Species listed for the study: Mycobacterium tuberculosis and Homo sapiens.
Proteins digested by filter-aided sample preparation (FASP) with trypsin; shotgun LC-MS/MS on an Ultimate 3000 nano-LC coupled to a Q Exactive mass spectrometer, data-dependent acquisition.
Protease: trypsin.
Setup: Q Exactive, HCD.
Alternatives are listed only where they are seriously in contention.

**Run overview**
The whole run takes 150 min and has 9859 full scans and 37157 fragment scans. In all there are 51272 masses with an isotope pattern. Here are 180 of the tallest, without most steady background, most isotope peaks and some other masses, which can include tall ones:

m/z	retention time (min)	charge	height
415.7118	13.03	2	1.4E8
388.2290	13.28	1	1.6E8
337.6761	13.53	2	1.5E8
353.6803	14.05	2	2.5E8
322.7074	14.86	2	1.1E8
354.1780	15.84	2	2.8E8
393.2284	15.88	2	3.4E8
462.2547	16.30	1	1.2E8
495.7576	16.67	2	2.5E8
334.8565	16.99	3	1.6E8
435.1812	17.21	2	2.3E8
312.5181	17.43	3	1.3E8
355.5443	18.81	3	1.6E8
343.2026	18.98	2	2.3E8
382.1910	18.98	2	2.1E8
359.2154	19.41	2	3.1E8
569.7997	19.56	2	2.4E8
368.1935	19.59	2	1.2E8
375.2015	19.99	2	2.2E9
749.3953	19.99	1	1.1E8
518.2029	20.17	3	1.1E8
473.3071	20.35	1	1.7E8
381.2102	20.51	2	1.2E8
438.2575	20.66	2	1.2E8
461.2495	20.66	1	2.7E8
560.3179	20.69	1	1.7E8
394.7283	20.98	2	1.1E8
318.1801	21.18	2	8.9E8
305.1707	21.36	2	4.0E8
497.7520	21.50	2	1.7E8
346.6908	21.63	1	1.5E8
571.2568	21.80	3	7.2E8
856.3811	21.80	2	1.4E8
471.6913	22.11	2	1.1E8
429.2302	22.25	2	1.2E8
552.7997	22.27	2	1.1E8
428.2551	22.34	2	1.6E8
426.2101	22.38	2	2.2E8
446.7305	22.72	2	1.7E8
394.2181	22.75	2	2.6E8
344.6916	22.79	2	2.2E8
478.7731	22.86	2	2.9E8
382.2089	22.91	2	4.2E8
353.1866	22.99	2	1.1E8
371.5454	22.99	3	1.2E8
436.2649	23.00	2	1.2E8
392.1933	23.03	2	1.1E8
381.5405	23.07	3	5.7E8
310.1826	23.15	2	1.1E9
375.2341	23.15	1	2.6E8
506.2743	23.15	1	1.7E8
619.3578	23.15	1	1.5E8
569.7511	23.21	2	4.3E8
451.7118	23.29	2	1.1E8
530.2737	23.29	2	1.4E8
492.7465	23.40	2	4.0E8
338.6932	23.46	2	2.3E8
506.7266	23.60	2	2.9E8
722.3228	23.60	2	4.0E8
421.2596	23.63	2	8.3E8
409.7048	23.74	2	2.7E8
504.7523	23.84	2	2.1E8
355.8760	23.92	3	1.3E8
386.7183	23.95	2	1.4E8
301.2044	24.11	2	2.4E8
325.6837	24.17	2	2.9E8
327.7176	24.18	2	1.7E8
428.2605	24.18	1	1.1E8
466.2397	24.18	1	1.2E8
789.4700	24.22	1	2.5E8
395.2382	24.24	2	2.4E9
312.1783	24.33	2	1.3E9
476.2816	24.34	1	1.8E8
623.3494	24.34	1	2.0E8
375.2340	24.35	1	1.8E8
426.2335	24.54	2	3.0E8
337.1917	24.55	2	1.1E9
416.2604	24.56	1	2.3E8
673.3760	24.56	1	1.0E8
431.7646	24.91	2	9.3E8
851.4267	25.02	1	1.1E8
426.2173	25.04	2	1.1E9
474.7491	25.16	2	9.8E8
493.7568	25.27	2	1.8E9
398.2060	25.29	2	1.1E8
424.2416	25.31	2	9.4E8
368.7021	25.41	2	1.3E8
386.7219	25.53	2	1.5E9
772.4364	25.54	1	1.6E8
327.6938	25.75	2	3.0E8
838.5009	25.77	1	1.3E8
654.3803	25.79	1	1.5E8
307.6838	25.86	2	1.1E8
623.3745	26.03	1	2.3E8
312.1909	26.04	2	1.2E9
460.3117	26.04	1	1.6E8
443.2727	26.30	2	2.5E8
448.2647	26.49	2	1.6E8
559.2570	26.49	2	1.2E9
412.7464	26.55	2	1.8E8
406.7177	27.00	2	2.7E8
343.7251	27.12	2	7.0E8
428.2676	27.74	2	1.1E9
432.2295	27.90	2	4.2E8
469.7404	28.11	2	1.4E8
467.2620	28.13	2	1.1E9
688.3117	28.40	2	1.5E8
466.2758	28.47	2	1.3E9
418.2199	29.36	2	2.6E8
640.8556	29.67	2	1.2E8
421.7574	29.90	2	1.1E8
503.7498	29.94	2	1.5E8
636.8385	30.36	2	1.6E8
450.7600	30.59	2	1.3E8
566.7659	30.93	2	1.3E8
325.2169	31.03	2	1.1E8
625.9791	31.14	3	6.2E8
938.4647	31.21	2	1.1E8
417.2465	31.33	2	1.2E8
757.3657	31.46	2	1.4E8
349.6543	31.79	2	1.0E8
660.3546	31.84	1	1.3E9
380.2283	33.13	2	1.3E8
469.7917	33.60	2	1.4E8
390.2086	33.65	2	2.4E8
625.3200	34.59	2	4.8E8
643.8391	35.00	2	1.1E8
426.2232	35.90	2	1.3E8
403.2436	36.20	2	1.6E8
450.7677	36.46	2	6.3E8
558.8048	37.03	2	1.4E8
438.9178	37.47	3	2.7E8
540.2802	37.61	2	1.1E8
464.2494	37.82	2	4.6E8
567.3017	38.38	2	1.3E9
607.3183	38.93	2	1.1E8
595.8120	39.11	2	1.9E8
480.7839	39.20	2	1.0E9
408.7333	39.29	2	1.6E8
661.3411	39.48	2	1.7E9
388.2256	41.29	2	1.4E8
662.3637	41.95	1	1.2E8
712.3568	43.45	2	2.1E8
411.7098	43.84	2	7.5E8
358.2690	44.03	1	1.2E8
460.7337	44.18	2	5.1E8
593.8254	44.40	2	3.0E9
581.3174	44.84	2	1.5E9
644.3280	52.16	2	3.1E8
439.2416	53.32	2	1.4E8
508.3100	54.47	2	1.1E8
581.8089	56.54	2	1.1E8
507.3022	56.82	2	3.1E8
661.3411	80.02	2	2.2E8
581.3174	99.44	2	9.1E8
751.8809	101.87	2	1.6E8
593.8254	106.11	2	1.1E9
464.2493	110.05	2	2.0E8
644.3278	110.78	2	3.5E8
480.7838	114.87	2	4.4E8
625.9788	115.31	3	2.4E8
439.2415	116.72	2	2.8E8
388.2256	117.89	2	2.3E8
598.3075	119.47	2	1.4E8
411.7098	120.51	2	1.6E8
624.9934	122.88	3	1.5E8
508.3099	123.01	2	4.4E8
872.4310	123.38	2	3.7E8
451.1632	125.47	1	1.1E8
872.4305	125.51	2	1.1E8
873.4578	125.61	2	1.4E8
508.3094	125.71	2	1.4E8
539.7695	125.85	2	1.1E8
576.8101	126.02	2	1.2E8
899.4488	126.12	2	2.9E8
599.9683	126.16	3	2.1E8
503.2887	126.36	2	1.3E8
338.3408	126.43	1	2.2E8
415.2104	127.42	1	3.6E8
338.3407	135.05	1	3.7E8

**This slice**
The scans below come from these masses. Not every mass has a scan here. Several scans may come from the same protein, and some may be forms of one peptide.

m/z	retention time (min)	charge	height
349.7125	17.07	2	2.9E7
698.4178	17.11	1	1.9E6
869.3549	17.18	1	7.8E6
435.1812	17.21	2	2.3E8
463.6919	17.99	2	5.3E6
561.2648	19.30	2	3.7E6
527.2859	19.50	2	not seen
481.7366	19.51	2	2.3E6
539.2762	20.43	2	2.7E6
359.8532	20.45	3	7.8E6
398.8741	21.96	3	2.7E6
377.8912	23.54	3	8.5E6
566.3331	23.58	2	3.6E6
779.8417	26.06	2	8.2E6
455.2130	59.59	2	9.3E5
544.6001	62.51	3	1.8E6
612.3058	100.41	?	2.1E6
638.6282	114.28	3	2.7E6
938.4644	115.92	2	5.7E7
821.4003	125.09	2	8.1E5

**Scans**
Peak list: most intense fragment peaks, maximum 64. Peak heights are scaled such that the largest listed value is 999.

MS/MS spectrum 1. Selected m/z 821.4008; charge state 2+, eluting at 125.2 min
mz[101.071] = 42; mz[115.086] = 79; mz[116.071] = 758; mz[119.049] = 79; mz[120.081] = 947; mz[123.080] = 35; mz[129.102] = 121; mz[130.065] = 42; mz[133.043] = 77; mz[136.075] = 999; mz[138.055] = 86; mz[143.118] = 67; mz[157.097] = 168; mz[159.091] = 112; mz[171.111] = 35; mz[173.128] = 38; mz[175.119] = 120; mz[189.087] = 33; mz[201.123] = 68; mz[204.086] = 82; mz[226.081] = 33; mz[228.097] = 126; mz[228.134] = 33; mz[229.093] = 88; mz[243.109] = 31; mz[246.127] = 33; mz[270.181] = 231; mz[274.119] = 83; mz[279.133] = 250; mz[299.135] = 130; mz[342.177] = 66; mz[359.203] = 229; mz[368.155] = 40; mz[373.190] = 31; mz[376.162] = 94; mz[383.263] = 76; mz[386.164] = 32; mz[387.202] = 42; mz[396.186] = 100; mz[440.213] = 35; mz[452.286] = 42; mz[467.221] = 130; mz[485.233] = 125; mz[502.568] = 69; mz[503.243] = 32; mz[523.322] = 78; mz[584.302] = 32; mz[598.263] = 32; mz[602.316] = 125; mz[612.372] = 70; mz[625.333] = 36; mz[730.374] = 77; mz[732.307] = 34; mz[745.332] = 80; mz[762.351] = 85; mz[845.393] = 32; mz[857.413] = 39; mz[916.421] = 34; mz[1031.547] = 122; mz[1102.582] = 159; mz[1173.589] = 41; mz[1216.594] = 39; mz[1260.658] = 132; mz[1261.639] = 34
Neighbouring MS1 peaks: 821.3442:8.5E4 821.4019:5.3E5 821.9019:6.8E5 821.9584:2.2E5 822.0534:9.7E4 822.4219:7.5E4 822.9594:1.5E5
Peak assignments: 116.071 [y1 +P], 279.133 [y2 +Y], 503.243 [b6], 602.316 [b7 +V], 762.351 [b8 +C[Carbamidomethyl]], 1216.594 [b12], 228.097 [b3-H2O], 299.135 [b4-H2O], 386.164 [b5-H2O], 485.233 [b6-H2O], 584.302 [b7-H2O], 857.413 [b9-H2O], 228.134 [internal-LN], 229.093 [internal-NN], 246.127 [internal-C[Carbamidomethyl]L-CO], 274.119 [internal-C[Carbamidomethyl]L], 342.177 [internal-LNN], 373.190 [internal-VC[Carbamidomethyl]L], 376.162 [internal-NNF], 387.202 [internal-C[Carbamidomethyl]LL], 120.081 [immonium F], 133.043 [immonium C(cam)], 136.075 [immonium Y]
Leading candidate: SGTASVVC[Carbamidomethyl]LLNNFYP
Estimated confidence: probable
Source protein: Immunoglobulin kappa light chain (P0DOX7) (or a close relative)

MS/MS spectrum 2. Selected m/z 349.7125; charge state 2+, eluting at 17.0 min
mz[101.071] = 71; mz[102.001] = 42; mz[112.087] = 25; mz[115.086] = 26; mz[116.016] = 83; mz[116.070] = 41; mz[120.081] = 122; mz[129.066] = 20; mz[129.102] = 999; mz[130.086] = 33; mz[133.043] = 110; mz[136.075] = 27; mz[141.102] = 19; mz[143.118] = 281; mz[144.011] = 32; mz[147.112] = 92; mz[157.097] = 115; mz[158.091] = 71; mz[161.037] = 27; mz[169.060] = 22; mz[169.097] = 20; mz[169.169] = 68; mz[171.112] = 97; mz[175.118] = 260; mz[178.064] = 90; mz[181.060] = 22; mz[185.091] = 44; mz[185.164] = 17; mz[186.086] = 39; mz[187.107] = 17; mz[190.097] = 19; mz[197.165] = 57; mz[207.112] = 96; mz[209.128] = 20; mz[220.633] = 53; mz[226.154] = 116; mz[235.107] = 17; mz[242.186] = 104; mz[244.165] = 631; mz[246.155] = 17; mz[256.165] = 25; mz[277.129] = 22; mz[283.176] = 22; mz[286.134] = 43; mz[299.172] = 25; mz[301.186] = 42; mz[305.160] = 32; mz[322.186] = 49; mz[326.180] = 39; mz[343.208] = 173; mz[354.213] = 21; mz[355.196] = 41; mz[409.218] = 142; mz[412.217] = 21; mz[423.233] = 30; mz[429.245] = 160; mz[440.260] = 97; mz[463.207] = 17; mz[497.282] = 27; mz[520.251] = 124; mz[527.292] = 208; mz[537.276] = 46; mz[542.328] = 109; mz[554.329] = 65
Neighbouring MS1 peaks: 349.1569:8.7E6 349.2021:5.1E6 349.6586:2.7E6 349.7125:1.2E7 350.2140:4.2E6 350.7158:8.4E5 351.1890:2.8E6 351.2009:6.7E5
Peak assignments: 147.112 [y1 +K], 244.165 [y2 +P], 301.186 [y3 +G], 429.245 [y4 +Q], 542.328 [y5 +L], 157.097 [b2 +VG], 130.086 [y1-NH3], 226.154 [y2-H2O], 283.176 [y3-H2O], 412.217 [y4-NH3], 129.102 [a2], 242.186 [a3], 143.118 [internal-GL-CO], 158.091 [internal-QG-CO], 171.112 [internal-GL], 186.086 [internal-QG], 299.172 [internal-GLQ], 101.071 [immonium Q]
Leading candidate: VGLQGPK
Estimated confidence: secure
Source protein: Collagen alpha-1(XX) chain (COL20A1, Q9P218)

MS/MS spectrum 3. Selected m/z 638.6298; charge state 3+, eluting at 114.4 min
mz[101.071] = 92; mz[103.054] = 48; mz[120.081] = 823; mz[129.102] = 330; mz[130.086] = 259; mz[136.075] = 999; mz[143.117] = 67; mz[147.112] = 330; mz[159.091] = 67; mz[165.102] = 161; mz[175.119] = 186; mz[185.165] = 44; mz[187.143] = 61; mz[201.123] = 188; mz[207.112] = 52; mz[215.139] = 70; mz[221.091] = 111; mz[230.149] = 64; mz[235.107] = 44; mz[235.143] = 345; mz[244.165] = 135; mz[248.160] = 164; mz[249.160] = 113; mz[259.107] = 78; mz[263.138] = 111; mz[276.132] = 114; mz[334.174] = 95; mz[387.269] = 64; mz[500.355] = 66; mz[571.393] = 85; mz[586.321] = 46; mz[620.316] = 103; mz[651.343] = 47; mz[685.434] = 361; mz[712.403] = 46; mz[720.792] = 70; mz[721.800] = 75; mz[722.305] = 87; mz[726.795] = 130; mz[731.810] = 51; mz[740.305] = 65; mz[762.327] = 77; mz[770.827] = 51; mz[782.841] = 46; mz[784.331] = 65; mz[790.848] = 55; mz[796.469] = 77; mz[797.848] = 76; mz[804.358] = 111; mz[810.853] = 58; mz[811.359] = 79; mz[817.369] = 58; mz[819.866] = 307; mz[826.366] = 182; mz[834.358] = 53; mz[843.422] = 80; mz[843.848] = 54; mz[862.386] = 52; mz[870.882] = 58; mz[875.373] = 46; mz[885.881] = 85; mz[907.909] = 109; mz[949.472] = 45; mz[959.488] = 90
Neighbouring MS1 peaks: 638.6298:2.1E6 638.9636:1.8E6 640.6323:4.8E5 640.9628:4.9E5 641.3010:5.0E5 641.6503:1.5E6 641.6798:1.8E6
Peak assignments: 147.112 [y1 +K], 248.160 [y2 +T], 907.909 [y16++], 263.138 [b2 +VY], 334.174 [b3 +A], 784.331 [b14++], 129.102 [y1-H2O], 130.086 [y1-NH3], 230.149 [y2-H2O], 817.369 [y15-H2O++], 726.795 [b13-H2O++], 235.143 [a2], 101.071 [immonium Q], 136.075 [immonium Y]
Leading candidate: VYAC[Carbamidomethyl]EVTHQGLSSPVTK + a potassium ion in place of a proton (+37.956 Da) (site open)
Estimated confidence: uncertain
Source protein: Immunoglobulin kappa light chain (P0DOX7) (or a close relative), if the peptide is right

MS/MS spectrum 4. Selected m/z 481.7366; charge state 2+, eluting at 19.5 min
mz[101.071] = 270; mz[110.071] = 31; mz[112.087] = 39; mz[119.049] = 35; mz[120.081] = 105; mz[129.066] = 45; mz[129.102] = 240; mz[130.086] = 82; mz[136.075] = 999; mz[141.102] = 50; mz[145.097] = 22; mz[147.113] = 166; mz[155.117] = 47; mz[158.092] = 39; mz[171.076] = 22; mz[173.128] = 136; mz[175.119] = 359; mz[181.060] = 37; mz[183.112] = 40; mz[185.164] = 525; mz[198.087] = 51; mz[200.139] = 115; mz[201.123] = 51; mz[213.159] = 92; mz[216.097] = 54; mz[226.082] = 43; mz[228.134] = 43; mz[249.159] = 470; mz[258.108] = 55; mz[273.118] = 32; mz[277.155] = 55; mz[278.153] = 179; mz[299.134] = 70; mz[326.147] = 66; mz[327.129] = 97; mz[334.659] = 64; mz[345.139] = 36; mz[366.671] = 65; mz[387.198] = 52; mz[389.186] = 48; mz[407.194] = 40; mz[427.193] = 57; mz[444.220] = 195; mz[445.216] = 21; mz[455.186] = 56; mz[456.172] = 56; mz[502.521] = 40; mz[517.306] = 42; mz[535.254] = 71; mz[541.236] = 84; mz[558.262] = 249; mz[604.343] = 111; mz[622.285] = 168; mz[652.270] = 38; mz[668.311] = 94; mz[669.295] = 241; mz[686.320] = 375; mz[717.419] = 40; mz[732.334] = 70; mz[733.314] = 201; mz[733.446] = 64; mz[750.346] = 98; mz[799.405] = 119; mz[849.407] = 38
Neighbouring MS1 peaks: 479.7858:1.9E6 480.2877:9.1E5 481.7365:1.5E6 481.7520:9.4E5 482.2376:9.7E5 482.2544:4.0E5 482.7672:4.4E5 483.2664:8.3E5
Peak assignments: 175.119 [y1 +R], 387.198 [y3 +PD], 444.220 [y4 +G], 558.262 [y5 +N], 686.320 [y6 +Q], 799.405 [y7 +L], 277.155 [b2 +YL], 158.092 [y1-NH3], 273.118 [y2-NH3], 427.193 [y4-NH3], 541.236 [y5-NH3], 668.311 [y6-H2O], 669.295 [y6-NH3], 334.659 [y6-H2O++], 249.159 [a2], 101.071 [immonium Q], 112.087 [immonium R-NH3], 136.075 [immonium Y]
Leading candidate: YLQNGPDR
Estimated confidence: secure
Source protein: Ceruloplasmin (CP, P00450)

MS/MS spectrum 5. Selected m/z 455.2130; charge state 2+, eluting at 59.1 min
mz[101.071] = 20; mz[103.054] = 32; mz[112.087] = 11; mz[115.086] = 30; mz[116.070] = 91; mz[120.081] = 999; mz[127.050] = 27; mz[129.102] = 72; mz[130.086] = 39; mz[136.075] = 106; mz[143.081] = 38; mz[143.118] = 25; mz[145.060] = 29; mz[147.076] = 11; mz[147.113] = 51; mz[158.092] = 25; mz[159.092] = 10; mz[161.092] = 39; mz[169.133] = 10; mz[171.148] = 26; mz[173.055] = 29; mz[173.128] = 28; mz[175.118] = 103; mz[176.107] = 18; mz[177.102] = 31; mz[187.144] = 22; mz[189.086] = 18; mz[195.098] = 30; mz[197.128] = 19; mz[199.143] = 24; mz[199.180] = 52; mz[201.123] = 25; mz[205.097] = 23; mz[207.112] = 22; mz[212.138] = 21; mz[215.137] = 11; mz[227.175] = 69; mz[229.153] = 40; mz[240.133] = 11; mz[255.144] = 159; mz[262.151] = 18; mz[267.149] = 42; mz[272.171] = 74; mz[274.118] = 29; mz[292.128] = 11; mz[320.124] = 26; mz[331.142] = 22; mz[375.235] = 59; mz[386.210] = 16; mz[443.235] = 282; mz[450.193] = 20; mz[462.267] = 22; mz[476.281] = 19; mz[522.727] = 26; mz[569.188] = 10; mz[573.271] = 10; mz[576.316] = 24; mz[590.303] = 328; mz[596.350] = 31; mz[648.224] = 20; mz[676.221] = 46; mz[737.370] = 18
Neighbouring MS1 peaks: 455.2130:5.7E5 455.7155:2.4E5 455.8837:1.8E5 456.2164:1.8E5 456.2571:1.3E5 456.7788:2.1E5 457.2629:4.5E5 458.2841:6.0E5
Peak assignments: 175.118 [y1 +R], 272.171 [y2 +P], 386.210 [y3 +N], 443.235 [y4 +G], 590.303 [y5 +F], 737.370 [y6 +F], 173.055 [b2 +DG], 320.124 [b3 +F], 158.092 [y1-NH3], 255.144 [y2-NH3], 573.271 [y5-NH3], 145.060 [a2], 292.128 [a3], 177.102 [internal-GF-CO], 205.097 [internal-GF], 112.087 [immonium R-NH3], 120.081 [immonium F]
Leading candidate: DGFFGNPR
Estimated confidence: secure
Source protein: Immunoglobulin heavy constant mu (IGHM, P01871) (or a close relative)

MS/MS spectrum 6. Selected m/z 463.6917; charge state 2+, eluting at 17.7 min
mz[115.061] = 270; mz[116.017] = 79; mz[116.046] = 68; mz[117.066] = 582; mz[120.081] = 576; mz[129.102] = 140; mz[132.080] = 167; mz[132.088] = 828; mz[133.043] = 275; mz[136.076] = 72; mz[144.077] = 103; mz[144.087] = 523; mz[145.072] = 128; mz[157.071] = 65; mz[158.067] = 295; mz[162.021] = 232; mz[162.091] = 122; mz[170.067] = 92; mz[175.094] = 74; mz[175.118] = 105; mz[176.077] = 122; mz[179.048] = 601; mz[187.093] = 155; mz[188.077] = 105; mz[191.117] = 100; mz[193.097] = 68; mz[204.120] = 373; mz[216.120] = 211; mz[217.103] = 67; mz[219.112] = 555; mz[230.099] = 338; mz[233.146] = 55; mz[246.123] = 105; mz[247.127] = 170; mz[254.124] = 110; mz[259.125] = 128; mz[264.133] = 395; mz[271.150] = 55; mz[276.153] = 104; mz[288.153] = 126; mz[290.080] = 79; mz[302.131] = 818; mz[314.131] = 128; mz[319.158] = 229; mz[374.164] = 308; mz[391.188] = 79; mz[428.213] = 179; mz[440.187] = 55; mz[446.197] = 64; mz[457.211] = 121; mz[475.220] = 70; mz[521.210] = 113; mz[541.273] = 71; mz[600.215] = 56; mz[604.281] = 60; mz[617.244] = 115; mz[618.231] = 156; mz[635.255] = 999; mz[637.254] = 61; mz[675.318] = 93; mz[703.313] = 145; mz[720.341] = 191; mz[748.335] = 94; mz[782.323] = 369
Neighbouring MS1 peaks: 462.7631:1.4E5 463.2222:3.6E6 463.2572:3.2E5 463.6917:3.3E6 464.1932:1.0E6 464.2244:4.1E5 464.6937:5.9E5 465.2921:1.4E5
Peak assignments: 179.048 [y1 +C[Carbamidomethyl]], 521.210 [y4 +RGE], 635.255 [y5 +N], 782.323 [y6 +F], 748.335 [b6], 290.080 [y2-H2O], 617.244 [y5-H2O], 618.231 [y5-NH3], 117.066 [a1], 264.133 [a2], 720.341 [a6], 457.211 [internal-NRGE], 120.081 [immonium F], 133.043 [immonium C(cam)]
Leading candidate: [Carbamidomethyl]-SFNRGEC[Carbamidomethyl]
Estimated confidence: probable
Source protein: Immunoglobulin kappa light chain (P0DOX7) (or a close relative)

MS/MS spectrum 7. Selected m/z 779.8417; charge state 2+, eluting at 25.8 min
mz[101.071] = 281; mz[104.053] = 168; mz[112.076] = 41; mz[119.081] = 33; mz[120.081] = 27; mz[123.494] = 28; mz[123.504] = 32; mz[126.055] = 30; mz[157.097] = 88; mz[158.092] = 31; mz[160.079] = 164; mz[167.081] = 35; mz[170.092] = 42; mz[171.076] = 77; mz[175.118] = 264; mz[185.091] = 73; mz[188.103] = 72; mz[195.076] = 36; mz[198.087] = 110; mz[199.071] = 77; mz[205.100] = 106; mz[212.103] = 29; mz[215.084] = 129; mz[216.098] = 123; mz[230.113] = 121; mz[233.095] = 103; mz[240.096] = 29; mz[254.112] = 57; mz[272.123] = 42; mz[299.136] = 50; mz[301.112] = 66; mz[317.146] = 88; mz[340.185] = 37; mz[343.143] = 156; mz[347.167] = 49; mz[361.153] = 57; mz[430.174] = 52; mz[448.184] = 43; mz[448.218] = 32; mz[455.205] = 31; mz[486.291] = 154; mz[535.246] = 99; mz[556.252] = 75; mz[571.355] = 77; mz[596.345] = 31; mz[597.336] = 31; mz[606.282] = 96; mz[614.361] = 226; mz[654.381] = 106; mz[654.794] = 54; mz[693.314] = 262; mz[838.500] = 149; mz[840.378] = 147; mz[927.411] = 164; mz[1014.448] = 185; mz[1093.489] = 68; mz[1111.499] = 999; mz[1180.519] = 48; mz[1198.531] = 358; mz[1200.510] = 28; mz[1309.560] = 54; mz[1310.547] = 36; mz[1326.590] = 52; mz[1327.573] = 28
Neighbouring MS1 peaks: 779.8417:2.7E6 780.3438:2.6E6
Peak assignments: 175.118 [y1 +R], 347.167 [y3 +GD], 448.218 [y4 +T], 535.246 [y5 +S], 606.282 [y6 +A], 693.314 [y7 +S], 840.378 [y8 +F], 927.411 [y9 +S], 1014.448 [y10 +S], 1111.499 [y11 +P], 556.252 [y11++], 1198.531 [y12 +S], 1326.590 [y13 +Q], 233.095 [b2 +MT], 361.153 [b3 +Q], 448.184 [b4 +S], 158.092 [y1-NH3], 455.205 [y9-H2O++], 1093.489 [y11-H2O], 1180.519 [y12-H2O], 1309.560 [y13-NH3], 654.794 [y13-H2O++], 215.084 [b2-H2O], 343.143 [b3-H2O], 430.174 [b4-H2O], 205.100 [a2], 157.097 [internal-SP-CO], 167.081 [internal-SP-H2O], 185.091 [internal-SP], 188.103 [internal-QS-CO], 198.087 [internal-QS-H2O], 212.103 [internal-TQ-H2O], 216.098 [internal-QS], 230.113 [internal-TQ], 254.112 [internal-SPS-H2O], 272.123 [internal-SPS], 299.136 [internal-TQS-H2O], 317.146 [internal-TQS], 101.071 [immonium Q], 104.053 [immonium M], 120.081 [immonium F]
Leading candidate: MTQSPSSFSASTGDR
Estimated confidence: secure
Source protein: Immunoglobulin kappa variable 1-8 (IGKV1-8, A0A0C4DH67)

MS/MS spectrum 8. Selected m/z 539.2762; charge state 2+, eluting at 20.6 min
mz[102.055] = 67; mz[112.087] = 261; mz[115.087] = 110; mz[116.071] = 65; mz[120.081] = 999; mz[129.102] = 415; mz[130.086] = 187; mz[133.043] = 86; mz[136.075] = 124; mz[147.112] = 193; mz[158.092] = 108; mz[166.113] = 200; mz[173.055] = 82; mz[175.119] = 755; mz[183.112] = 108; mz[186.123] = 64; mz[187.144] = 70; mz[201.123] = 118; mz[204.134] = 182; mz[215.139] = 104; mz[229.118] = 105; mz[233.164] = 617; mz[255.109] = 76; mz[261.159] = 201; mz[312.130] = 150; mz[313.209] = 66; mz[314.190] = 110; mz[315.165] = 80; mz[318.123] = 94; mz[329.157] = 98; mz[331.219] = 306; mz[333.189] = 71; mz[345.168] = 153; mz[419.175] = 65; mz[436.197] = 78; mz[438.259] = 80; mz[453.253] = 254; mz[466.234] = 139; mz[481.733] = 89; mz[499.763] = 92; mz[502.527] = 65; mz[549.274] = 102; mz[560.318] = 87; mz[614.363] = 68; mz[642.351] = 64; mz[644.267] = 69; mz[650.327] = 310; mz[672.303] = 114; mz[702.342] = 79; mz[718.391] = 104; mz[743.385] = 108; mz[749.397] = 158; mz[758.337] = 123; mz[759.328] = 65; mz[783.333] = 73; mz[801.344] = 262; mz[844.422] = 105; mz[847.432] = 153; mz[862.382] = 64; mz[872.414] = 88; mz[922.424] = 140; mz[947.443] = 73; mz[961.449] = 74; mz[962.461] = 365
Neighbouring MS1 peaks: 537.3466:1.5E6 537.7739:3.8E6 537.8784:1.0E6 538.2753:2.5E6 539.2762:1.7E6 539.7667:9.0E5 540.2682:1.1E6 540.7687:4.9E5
Peak assignments: 175.119 [y1 +R], 436.197 [y3 +TC[Carbamidomethyl]], 549.274 [y4 +I], 650.327 [y5 +T], 749.397 [y6 +V], 453.253 [y7++ +R], 173.055 [b2 +GD], 329.157 [b3 +R], 642.351 [b6 +VTI], 158.092 [y1-NH3], 318.123 [y2-NH3], 312.130 [b3-NH3], 614.363 [a6], 112.087 [immonium R-NH3], 133.043 [immonium C(cam)]
Leading candidate: GDRVTITC[Carbamidomethyl]R
Estimated confidence: secure
Source protein: Immunoglobulin kappa light chain (P0DOX7) (or a close relative)

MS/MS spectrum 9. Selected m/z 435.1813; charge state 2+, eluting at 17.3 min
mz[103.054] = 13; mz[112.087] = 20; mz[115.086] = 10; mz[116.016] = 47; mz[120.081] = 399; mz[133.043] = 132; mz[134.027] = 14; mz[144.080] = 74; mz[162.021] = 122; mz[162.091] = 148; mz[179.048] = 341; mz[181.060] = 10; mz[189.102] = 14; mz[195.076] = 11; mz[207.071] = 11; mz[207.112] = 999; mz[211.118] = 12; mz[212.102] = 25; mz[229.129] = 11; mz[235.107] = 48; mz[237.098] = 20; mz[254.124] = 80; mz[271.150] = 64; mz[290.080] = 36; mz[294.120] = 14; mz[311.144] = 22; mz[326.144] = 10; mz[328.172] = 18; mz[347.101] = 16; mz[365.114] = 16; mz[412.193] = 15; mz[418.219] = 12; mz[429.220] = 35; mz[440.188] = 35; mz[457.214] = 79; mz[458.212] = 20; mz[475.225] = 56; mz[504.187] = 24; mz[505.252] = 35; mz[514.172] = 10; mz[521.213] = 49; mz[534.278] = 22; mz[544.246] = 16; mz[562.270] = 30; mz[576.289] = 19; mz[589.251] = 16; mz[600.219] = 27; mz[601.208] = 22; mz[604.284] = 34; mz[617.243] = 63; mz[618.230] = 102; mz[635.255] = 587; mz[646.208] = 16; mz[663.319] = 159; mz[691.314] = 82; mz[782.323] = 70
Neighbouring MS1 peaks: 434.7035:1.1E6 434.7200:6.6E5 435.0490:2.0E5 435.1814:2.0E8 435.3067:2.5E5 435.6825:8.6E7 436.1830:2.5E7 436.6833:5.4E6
Compared with scan 6, this peptide measures about 57.02 Da lighter. The peaks in common include that scan's y1, y4, y5 and y6. Moved by the same mass: that scan's b6 to 691.314.
Peak assignments: 179.048 [y1 +C[Carbamidomethyl]], 365.114 [y3 +GE], 521.213 [y4 +R], 635.255 [y5 +N], 782.323 [y6 +F], 235.107 [b2 +SF], 505.252 [b4 +NR], 562.270 [b5 +G], 691.314 [b6 +E], 290.080 [y2-H2O], 347.101 [y3-H2O], 504.187 [y4-NH3], 617.243 [y5-H2O], 618.230 [y5-NH3], 207.112 [a2], 534.278 [a5], 663.319 [a6], 271.150 [internal-NR], 328.172 [internal-NRG], 418.219 [internal-FNR], 457.214 [internal-NRGE], 112.087 [immonium R-NH3], 120.081 [immonium F], 133.043 [immonium C(cam)]
Leading candidate: SFNRGEC[Carbamidomethyl]
Estimated confidence: secure
Source protein: Immunoglobulin kappa light chain (P0DOX7) (or a close relative)

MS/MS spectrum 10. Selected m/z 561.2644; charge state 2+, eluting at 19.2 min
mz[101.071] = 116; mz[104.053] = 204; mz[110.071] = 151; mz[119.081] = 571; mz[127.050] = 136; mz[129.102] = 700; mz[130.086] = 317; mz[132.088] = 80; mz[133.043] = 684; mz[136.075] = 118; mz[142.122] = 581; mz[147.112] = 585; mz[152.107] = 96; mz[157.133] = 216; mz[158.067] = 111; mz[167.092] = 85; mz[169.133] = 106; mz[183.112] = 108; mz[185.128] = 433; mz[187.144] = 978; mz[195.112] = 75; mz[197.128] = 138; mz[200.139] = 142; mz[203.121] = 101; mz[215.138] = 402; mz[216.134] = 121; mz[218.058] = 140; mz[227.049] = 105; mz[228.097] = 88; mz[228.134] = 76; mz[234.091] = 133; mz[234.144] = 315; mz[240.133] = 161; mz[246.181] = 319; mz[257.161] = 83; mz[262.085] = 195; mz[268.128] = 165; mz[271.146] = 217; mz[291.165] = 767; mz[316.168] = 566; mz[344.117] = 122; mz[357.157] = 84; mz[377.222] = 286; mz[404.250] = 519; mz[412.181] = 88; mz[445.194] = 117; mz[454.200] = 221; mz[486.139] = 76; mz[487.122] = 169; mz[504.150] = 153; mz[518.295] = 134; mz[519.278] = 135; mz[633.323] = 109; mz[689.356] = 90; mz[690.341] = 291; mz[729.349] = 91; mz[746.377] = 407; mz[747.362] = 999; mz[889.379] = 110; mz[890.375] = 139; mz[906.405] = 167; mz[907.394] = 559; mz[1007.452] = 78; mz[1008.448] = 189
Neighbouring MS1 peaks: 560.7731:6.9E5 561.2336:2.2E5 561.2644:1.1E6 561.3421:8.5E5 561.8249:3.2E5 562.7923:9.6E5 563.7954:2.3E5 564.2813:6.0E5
Peak assignments: 147.112 [y1 +K], 234.144 [y2 +S], 291.165 [y3 +G], 404.250 [y4 +I], 519.278 [y5 +N[Deamidated]], 633.323 [y6 +N], 690.341 [y7 +G], 747.362 [y8 +G], 907.394 [y9 +C[Carbamidomethyl]], 454.200 [y9++], 1008.448 [y10 +T], 215.138 [b2 +IT], 129.102 [y1-H2O], 130.086 [y1-NH3], 216.134 [y2-H2O], 729.349 [y8-H2O], 889.379 [y9-H2O], 890.375 [y9-NH3], 445.194 [y9-H2O++], 197.128 [b2-H2O], 357.157 [b3-H2O], 187.144 [a2], 218.058 [internal-C[Carbamidomethyl]G], 234.091 [internal-TC[Carbamidomethyl]-CO], 262.085 [internal-TC[Carbamidomethyl]], 344.117 [internal-GGNN[Deamidated]], 133.043 [immonium C(cam)]
Leading candidate: ITC[Carbamidomethyl]GGNN[Deamidated]IGSK
Estimated confidence: favoured
Not ruled out: ITC[Carbamidomethyl]GGN[Deamidated]NIGSK [outside chance]
Source protein: Immunoglobulin lambda variable 3-9 (IGLV3-9, A0A075B6K5) (or a close relative)

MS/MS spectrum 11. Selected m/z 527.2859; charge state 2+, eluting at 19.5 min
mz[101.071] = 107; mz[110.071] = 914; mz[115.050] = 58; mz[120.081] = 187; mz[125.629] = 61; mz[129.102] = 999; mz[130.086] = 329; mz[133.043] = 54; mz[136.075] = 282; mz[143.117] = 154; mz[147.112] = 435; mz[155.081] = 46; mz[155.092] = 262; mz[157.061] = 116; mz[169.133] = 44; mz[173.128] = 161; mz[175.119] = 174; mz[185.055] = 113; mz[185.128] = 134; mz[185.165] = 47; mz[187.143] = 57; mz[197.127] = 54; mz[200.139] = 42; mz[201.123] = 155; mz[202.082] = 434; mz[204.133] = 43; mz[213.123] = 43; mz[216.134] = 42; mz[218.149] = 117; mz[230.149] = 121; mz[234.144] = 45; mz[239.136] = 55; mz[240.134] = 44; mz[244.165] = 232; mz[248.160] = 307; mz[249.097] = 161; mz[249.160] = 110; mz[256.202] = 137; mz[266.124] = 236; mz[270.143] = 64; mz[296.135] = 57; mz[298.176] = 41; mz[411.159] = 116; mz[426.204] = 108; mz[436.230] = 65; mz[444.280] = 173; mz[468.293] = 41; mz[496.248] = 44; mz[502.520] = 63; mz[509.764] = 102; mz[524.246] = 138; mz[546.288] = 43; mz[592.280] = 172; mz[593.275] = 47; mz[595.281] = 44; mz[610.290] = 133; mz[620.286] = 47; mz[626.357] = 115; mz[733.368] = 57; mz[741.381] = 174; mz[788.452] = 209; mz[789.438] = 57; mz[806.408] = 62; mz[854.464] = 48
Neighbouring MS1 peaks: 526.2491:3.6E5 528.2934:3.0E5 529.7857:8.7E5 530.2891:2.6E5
Peak assignments: 147.112 [y1 +K], 248.160 [y2 +T], 444.280 [y4 +PV], 788.452 [y8], 266.124 [b2 +HQ], 436.230 [b4 +GL], 610.290 [b6 +SS], 806.408 [b8 +PV], 129.102 [y1-H2O], 130.086 [y1-NH3], 230.149 [y2-H2O], 249.097 [b2-NH3], 592.280 [b6-H2O], 593.275 [b6-NH3], 298.176 [internal-PVT], 101.071 [immonium Q], 110.071 [immonium H]
Leading candidate: HQGLSSPVTK
Estimated confidence: secure
Source protein: Immunoglobulin kappa light chain (P0DOX7) (or a close relative)

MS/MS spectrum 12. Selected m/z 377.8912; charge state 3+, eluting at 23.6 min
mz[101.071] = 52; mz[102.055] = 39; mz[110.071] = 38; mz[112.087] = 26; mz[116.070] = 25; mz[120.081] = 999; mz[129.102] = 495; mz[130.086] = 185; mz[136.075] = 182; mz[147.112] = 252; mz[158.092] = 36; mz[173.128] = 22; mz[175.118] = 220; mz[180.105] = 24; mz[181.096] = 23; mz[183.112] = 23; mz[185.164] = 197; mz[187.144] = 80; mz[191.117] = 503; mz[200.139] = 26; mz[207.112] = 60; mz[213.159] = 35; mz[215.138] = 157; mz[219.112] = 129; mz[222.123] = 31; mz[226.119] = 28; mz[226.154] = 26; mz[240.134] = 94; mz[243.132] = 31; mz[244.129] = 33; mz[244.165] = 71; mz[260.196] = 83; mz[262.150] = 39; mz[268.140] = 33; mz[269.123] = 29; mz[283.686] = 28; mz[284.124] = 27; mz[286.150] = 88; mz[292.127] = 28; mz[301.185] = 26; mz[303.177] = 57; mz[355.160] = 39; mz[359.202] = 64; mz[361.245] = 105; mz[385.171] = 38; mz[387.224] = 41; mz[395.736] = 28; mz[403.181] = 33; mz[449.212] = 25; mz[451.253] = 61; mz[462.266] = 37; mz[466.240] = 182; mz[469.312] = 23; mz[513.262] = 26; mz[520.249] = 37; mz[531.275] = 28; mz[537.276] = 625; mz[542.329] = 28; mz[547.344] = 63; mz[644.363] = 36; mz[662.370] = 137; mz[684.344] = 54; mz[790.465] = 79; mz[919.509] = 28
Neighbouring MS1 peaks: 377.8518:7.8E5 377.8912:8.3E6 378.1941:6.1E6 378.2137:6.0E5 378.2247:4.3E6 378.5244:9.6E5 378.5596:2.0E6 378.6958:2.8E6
Peak assignments: 147.112 [y1 +K], 260.196 [y2 +L], 361.245 [y3 +T], 547.344 [y5 +SV], 662.370 [y6 +D], 790.465 [y7 +K], 395.736 [y7++], 919.509 [y8 +E], 213.159 [b2 +VL], 129.102 [y1-H2O], 130.086 [y1-NH3], 644.363 [y6-H2O], 387.224 [y7-NH3++], 451.253 [y8-H2O++], 185.164 [a2], 403.181 [internal-DSVT], 102.055 [immonium E]
Leading candidate: VLEKDSVTLK
Estimated confidence: secure
Source protein: Low affinity immunoglobulin gamma Fc region receptor III-B (FCGR3B, O75015) (or a close relative)

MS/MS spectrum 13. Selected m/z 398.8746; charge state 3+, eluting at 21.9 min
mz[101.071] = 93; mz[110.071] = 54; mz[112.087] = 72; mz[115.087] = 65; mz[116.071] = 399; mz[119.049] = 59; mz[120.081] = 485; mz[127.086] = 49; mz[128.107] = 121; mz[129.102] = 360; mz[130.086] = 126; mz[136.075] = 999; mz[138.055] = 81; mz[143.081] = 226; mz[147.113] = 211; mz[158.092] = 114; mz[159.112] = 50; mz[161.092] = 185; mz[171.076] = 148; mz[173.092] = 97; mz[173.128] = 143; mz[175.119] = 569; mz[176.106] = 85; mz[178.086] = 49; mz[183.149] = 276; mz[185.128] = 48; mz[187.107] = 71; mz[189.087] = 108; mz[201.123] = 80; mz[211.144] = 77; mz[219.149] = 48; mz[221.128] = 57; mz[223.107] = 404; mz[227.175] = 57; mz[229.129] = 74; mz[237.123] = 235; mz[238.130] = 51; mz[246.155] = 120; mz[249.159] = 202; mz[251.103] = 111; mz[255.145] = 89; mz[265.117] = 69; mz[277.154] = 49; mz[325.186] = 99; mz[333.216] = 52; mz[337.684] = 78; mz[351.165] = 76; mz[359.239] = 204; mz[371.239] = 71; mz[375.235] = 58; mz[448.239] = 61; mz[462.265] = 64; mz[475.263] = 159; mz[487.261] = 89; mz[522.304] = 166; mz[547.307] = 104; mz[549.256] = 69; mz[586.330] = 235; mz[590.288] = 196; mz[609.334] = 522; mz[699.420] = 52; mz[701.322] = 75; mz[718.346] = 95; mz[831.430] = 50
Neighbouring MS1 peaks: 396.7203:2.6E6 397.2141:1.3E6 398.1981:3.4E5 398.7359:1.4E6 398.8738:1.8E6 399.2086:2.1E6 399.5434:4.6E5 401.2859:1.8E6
Peak assignments: 175.119 [y1 +R], 475.263 [y4 +GKD], 590.288 [y5 +N[Deamidated]], 718.346 [y6 +Q], 831.430 [y7 +L], 201.123 [b2 +VT], 158.092 [y1-NH3], 229.129 [y4-H2O++], 701.322 [y6-NH3], 351.165 [y6-NH3++], 173.128 [a2], 101.071 [immonium Q], 112.087 [immonium R-NH3], 136.075 [immonium Y]
Leading candidate: VTYLQN[Deamidated]GKDR
Estimated confidence: secure
Source protein: Low affinity immunoglobulin gamma Fc region receptor III-B (FCGR3B, O75015)

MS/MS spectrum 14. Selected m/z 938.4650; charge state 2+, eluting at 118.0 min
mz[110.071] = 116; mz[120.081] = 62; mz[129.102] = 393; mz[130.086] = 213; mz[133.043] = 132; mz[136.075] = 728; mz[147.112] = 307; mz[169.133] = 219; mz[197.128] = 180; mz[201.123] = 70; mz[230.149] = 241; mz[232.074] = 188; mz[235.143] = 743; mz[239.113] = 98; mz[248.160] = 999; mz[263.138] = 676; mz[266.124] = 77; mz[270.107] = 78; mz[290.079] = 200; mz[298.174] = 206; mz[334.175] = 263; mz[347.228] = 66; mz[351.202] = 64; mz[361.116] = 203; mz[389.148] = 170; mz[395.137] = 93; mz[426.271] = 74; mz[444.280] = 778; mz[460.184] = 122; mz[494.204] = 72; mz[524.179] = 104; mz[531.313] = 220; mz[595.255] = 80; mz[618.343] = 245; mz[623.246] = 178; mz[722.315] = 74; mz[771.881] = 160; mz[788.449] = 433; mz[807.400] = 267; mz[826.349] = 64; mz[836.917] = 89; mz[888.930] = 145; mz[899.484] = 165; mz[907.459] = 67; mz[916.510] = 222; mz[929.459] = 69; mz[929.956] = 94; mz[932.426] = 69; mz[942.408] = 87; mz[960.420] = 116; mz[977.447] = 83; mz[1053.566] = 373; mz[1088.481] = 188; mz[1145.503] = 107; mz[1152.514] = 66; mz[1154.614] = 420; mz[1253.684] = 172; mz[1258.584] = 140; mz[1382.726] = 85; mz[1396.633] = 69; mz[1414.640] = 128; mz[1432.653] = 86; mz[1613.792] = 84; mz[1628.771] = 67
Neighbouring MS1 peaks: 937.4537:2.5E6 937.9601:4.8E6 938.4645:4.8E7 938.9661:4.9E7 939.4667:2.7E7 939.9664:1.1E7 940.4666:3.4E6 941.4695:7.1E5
Relative to scan 11, this peptide measures about 822.36 Da heavier. The peaks in common include scan 11's y1, y2, y4 and y8. Shifted by that mass: that scan's b2 to 1088.481 (b9 here), b4 to 1258.584 (b11 here), b6 to 1432.653 (b13 here), b8 to 1628.771 (b15 here).
Peak assignments: 147.112 [y1 +K], 248.160 [y2 +T], 347.228 [y3 +V], 444.280 [y4 +P], 531.313 [y5 +S], 618.343 [y6 +S], 788.449 [y8 +GL], 916.510 [y9 +Q], 1053.566 [y10 +H], 1154.614 [y11 +T], 1253.684 [y12 +V], 1382.726 [y13 +E], 771.881 [y14++ +C[Carbamidomethyl]], 1613.792 [y15 +A], 807.400 [y15++], 888.930 [y16++ +Y], 263.138 [b2 +VY], 334.175 [b3 +A], 494.204 [b4 +C[Carbamidomethyl]], 623.246 [b5 +E], 722.315 [b6 +V], 960.420 [b8 +TH], 1088.481 [b9 +Q], 1145.503 [b10 +G], 1258.584 [b11 +L], 1432.653 [b13 +SS], 1628.771 [b15 +PV], 129.102 [y1-H2O], 130.086 [y1-NH3], 230.149 [y2-H2O], 426.271 [y4-H2O], 899.484 [y9-NH3], 942.408 [b8-H2O], 1414.640 [b13-H2O], 235.143 [a2], 595.255 [a5], 932.426 [a8], 929.459 [parent-H2O++], 929.956 [parent-NH3++], 169.133 [internal-PV-CO], 197.128 [internal-PV], 201.123 [internal-VT], 232.074 [internal-AC[Carbamidomethyl]], 239.113 [internal-TH], 266.124 [internal-HQ], 290.079 [internal-C[Carbamidomethyl]E], 298.174 [internal-PVT], 361.116 [internal-AC[Carbamidomethyl]E], 389.148 [internal-C[Carbamidomethyl]EV], 395.137 [internal-YAC[Carbamidomethyl]], 460.184 [internal-AC[Carbamidomethyl]EV], 524.179 [internal-YAC[Carbamidomethyl]E], 110.071 [immonium H], 133.043 [immonium C(cam)], 136.075 [immonium Y]
Leading candidate: VYAC[Carbamidomethyl]EVTHQGLSSPVTK
Estimated confidence: secure
Source protein: Immunoglobulin kappa light chain (P0DOX7) (or a close relative)

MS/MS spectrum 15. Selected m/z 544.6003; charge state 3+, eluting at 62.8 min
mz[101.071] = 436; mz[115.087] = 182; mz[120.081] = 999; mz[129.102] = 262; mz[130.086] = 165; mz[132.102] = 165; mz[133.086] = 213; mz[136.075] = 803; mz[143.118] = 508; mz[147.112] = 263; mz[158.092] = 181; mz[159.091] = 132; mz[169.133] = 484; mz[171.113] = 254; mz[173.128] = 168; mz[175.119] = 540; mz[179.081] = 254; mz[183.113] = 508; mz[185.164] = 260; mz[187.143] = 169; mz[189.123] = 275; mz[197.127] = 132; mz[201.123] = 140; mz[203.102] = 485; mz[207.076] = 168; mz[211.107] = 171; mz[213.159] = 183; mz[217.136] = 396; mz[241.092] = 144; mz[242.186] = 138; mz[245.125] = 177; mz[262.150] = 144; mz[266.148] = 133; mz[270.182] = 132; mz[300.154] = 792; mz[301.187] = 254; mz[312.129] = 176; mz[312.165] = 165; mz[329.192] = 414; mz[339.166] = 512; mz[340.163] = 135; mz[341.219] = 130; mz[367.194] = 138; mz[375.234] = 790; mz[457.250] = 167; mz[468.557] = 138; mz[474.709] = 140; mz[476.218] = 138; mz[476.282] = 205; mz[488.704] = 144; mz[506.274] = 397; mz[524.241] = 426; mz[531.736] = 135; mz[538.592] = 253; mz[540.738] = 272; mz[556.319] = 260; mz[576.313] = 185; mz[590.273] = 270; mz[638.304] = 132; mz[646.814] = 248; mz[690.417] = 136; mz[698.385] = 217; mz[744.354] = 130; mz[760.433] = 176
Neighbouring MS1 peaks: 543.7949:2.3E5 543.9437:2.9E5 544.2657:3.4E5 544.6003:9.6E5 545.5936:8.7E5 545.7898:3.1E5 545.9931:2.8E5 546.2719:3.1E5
Peak assignments: none made
Leading candidate: not identified

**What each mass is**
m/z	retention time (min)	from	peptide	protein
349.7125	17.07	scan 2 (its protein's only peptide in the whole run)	VGLQGPK	COL20A1 (rests on one peptide)
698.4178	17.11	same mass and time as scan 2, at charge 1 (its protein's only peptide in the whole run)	VGLQGPK	COL20A1 (rests on one peptide)
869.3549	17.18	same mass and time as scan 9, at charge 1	SFNRGEC[Carbamidomethyl]	Immunoglobulin kappa light chain (P0DOX7) (or a close relative)
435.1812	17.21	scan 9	SFNRGEC[Carbamidomethyl]	Immunoglobulin kappa light chain (P0DOX7) (or a close relative)
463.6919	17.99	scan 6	[Carbamidomethyl]-SFNRGEC[Carbamidomethyl]	Immunoglobulin kappa light chain (P0DOX7) (or a close relative)
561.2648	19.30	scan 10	ITC[Carbamidomethyl]GGNN[Deamidated]IGSK (site uncertain)	IGLV3-9 (or a close relative)
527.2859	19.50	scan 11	HQGLSSPVTK	Immunoglobulin kappa light chain (P0DOX7) (or a close relative)
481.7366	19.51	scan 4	YLQNGPDR	CP
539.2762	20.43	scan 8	GDRVTITC[Carbamidomethyl]R	Immunoglobulin kappa light chain (P0DOX7) (or a close relative)
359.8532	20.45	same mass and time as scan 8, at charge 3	GDRVTITC[Carbamidomethyl]R	Immunoglobulin kappa light chain (P0DOX7) (or a close relative)
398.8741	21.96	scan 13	VTYLQN[Deamidated]GKDR	FCGR3B
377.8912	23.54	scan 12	VLEKDSVTLK	FCGR3B (or a close relative)
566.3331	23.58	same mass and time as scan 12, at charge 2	VLEKDSVTLK	FCGR3B (or a close relative)
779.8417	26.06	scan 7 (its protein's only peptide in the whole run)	MTQSPSSFSASTGDR	IGKV1-8 (rests on one peptide)
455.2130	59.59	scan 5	DGFFGNPR	IGHM (or a close relative)
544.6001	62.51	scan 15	unknown	-
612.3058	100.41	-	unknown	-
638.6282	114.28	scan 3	VYAC[Carbamidomethyl]EVTHQGLSSPVTK, carrying a potassium ion in place of a proton (+37.956 Da) at an undetermined site (only a guess)	Immunoglobulin kappa light chain (P0DOX7) (or a close relative), if the peptide is right
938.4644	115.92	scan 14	VYAC[Carbamidomethyl]EVTHQGLSSPVTK	Immunoglobulin kappa light chain (P0DOX7) (or a close relative)
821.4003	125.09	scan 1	SGTASVVC[Carbamidomethyl]LLNNFYP	Immunoglobulin kappa light chain (P0DOX7) (or a close relative)

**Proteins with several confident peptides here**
- Scans 1, 6, 8, 9, 11 and 14: 5 peptides of Immunoglobulin kappa light chain (P0DOX7). These scans cover residues 16-24, 127-141 and 191-214 of its 214 residues. Each could also come from a close relative. Scan 3 may belong here too.
- Scans 12 and 13: 2 peptides of Low affinity immunoglobulin gamma Fc region receptor III-B (FCGR3B, O75015). These scans cover residues 37-46 and 139-148 of its 233 residues. 1 of the peptides could also come from a close relative.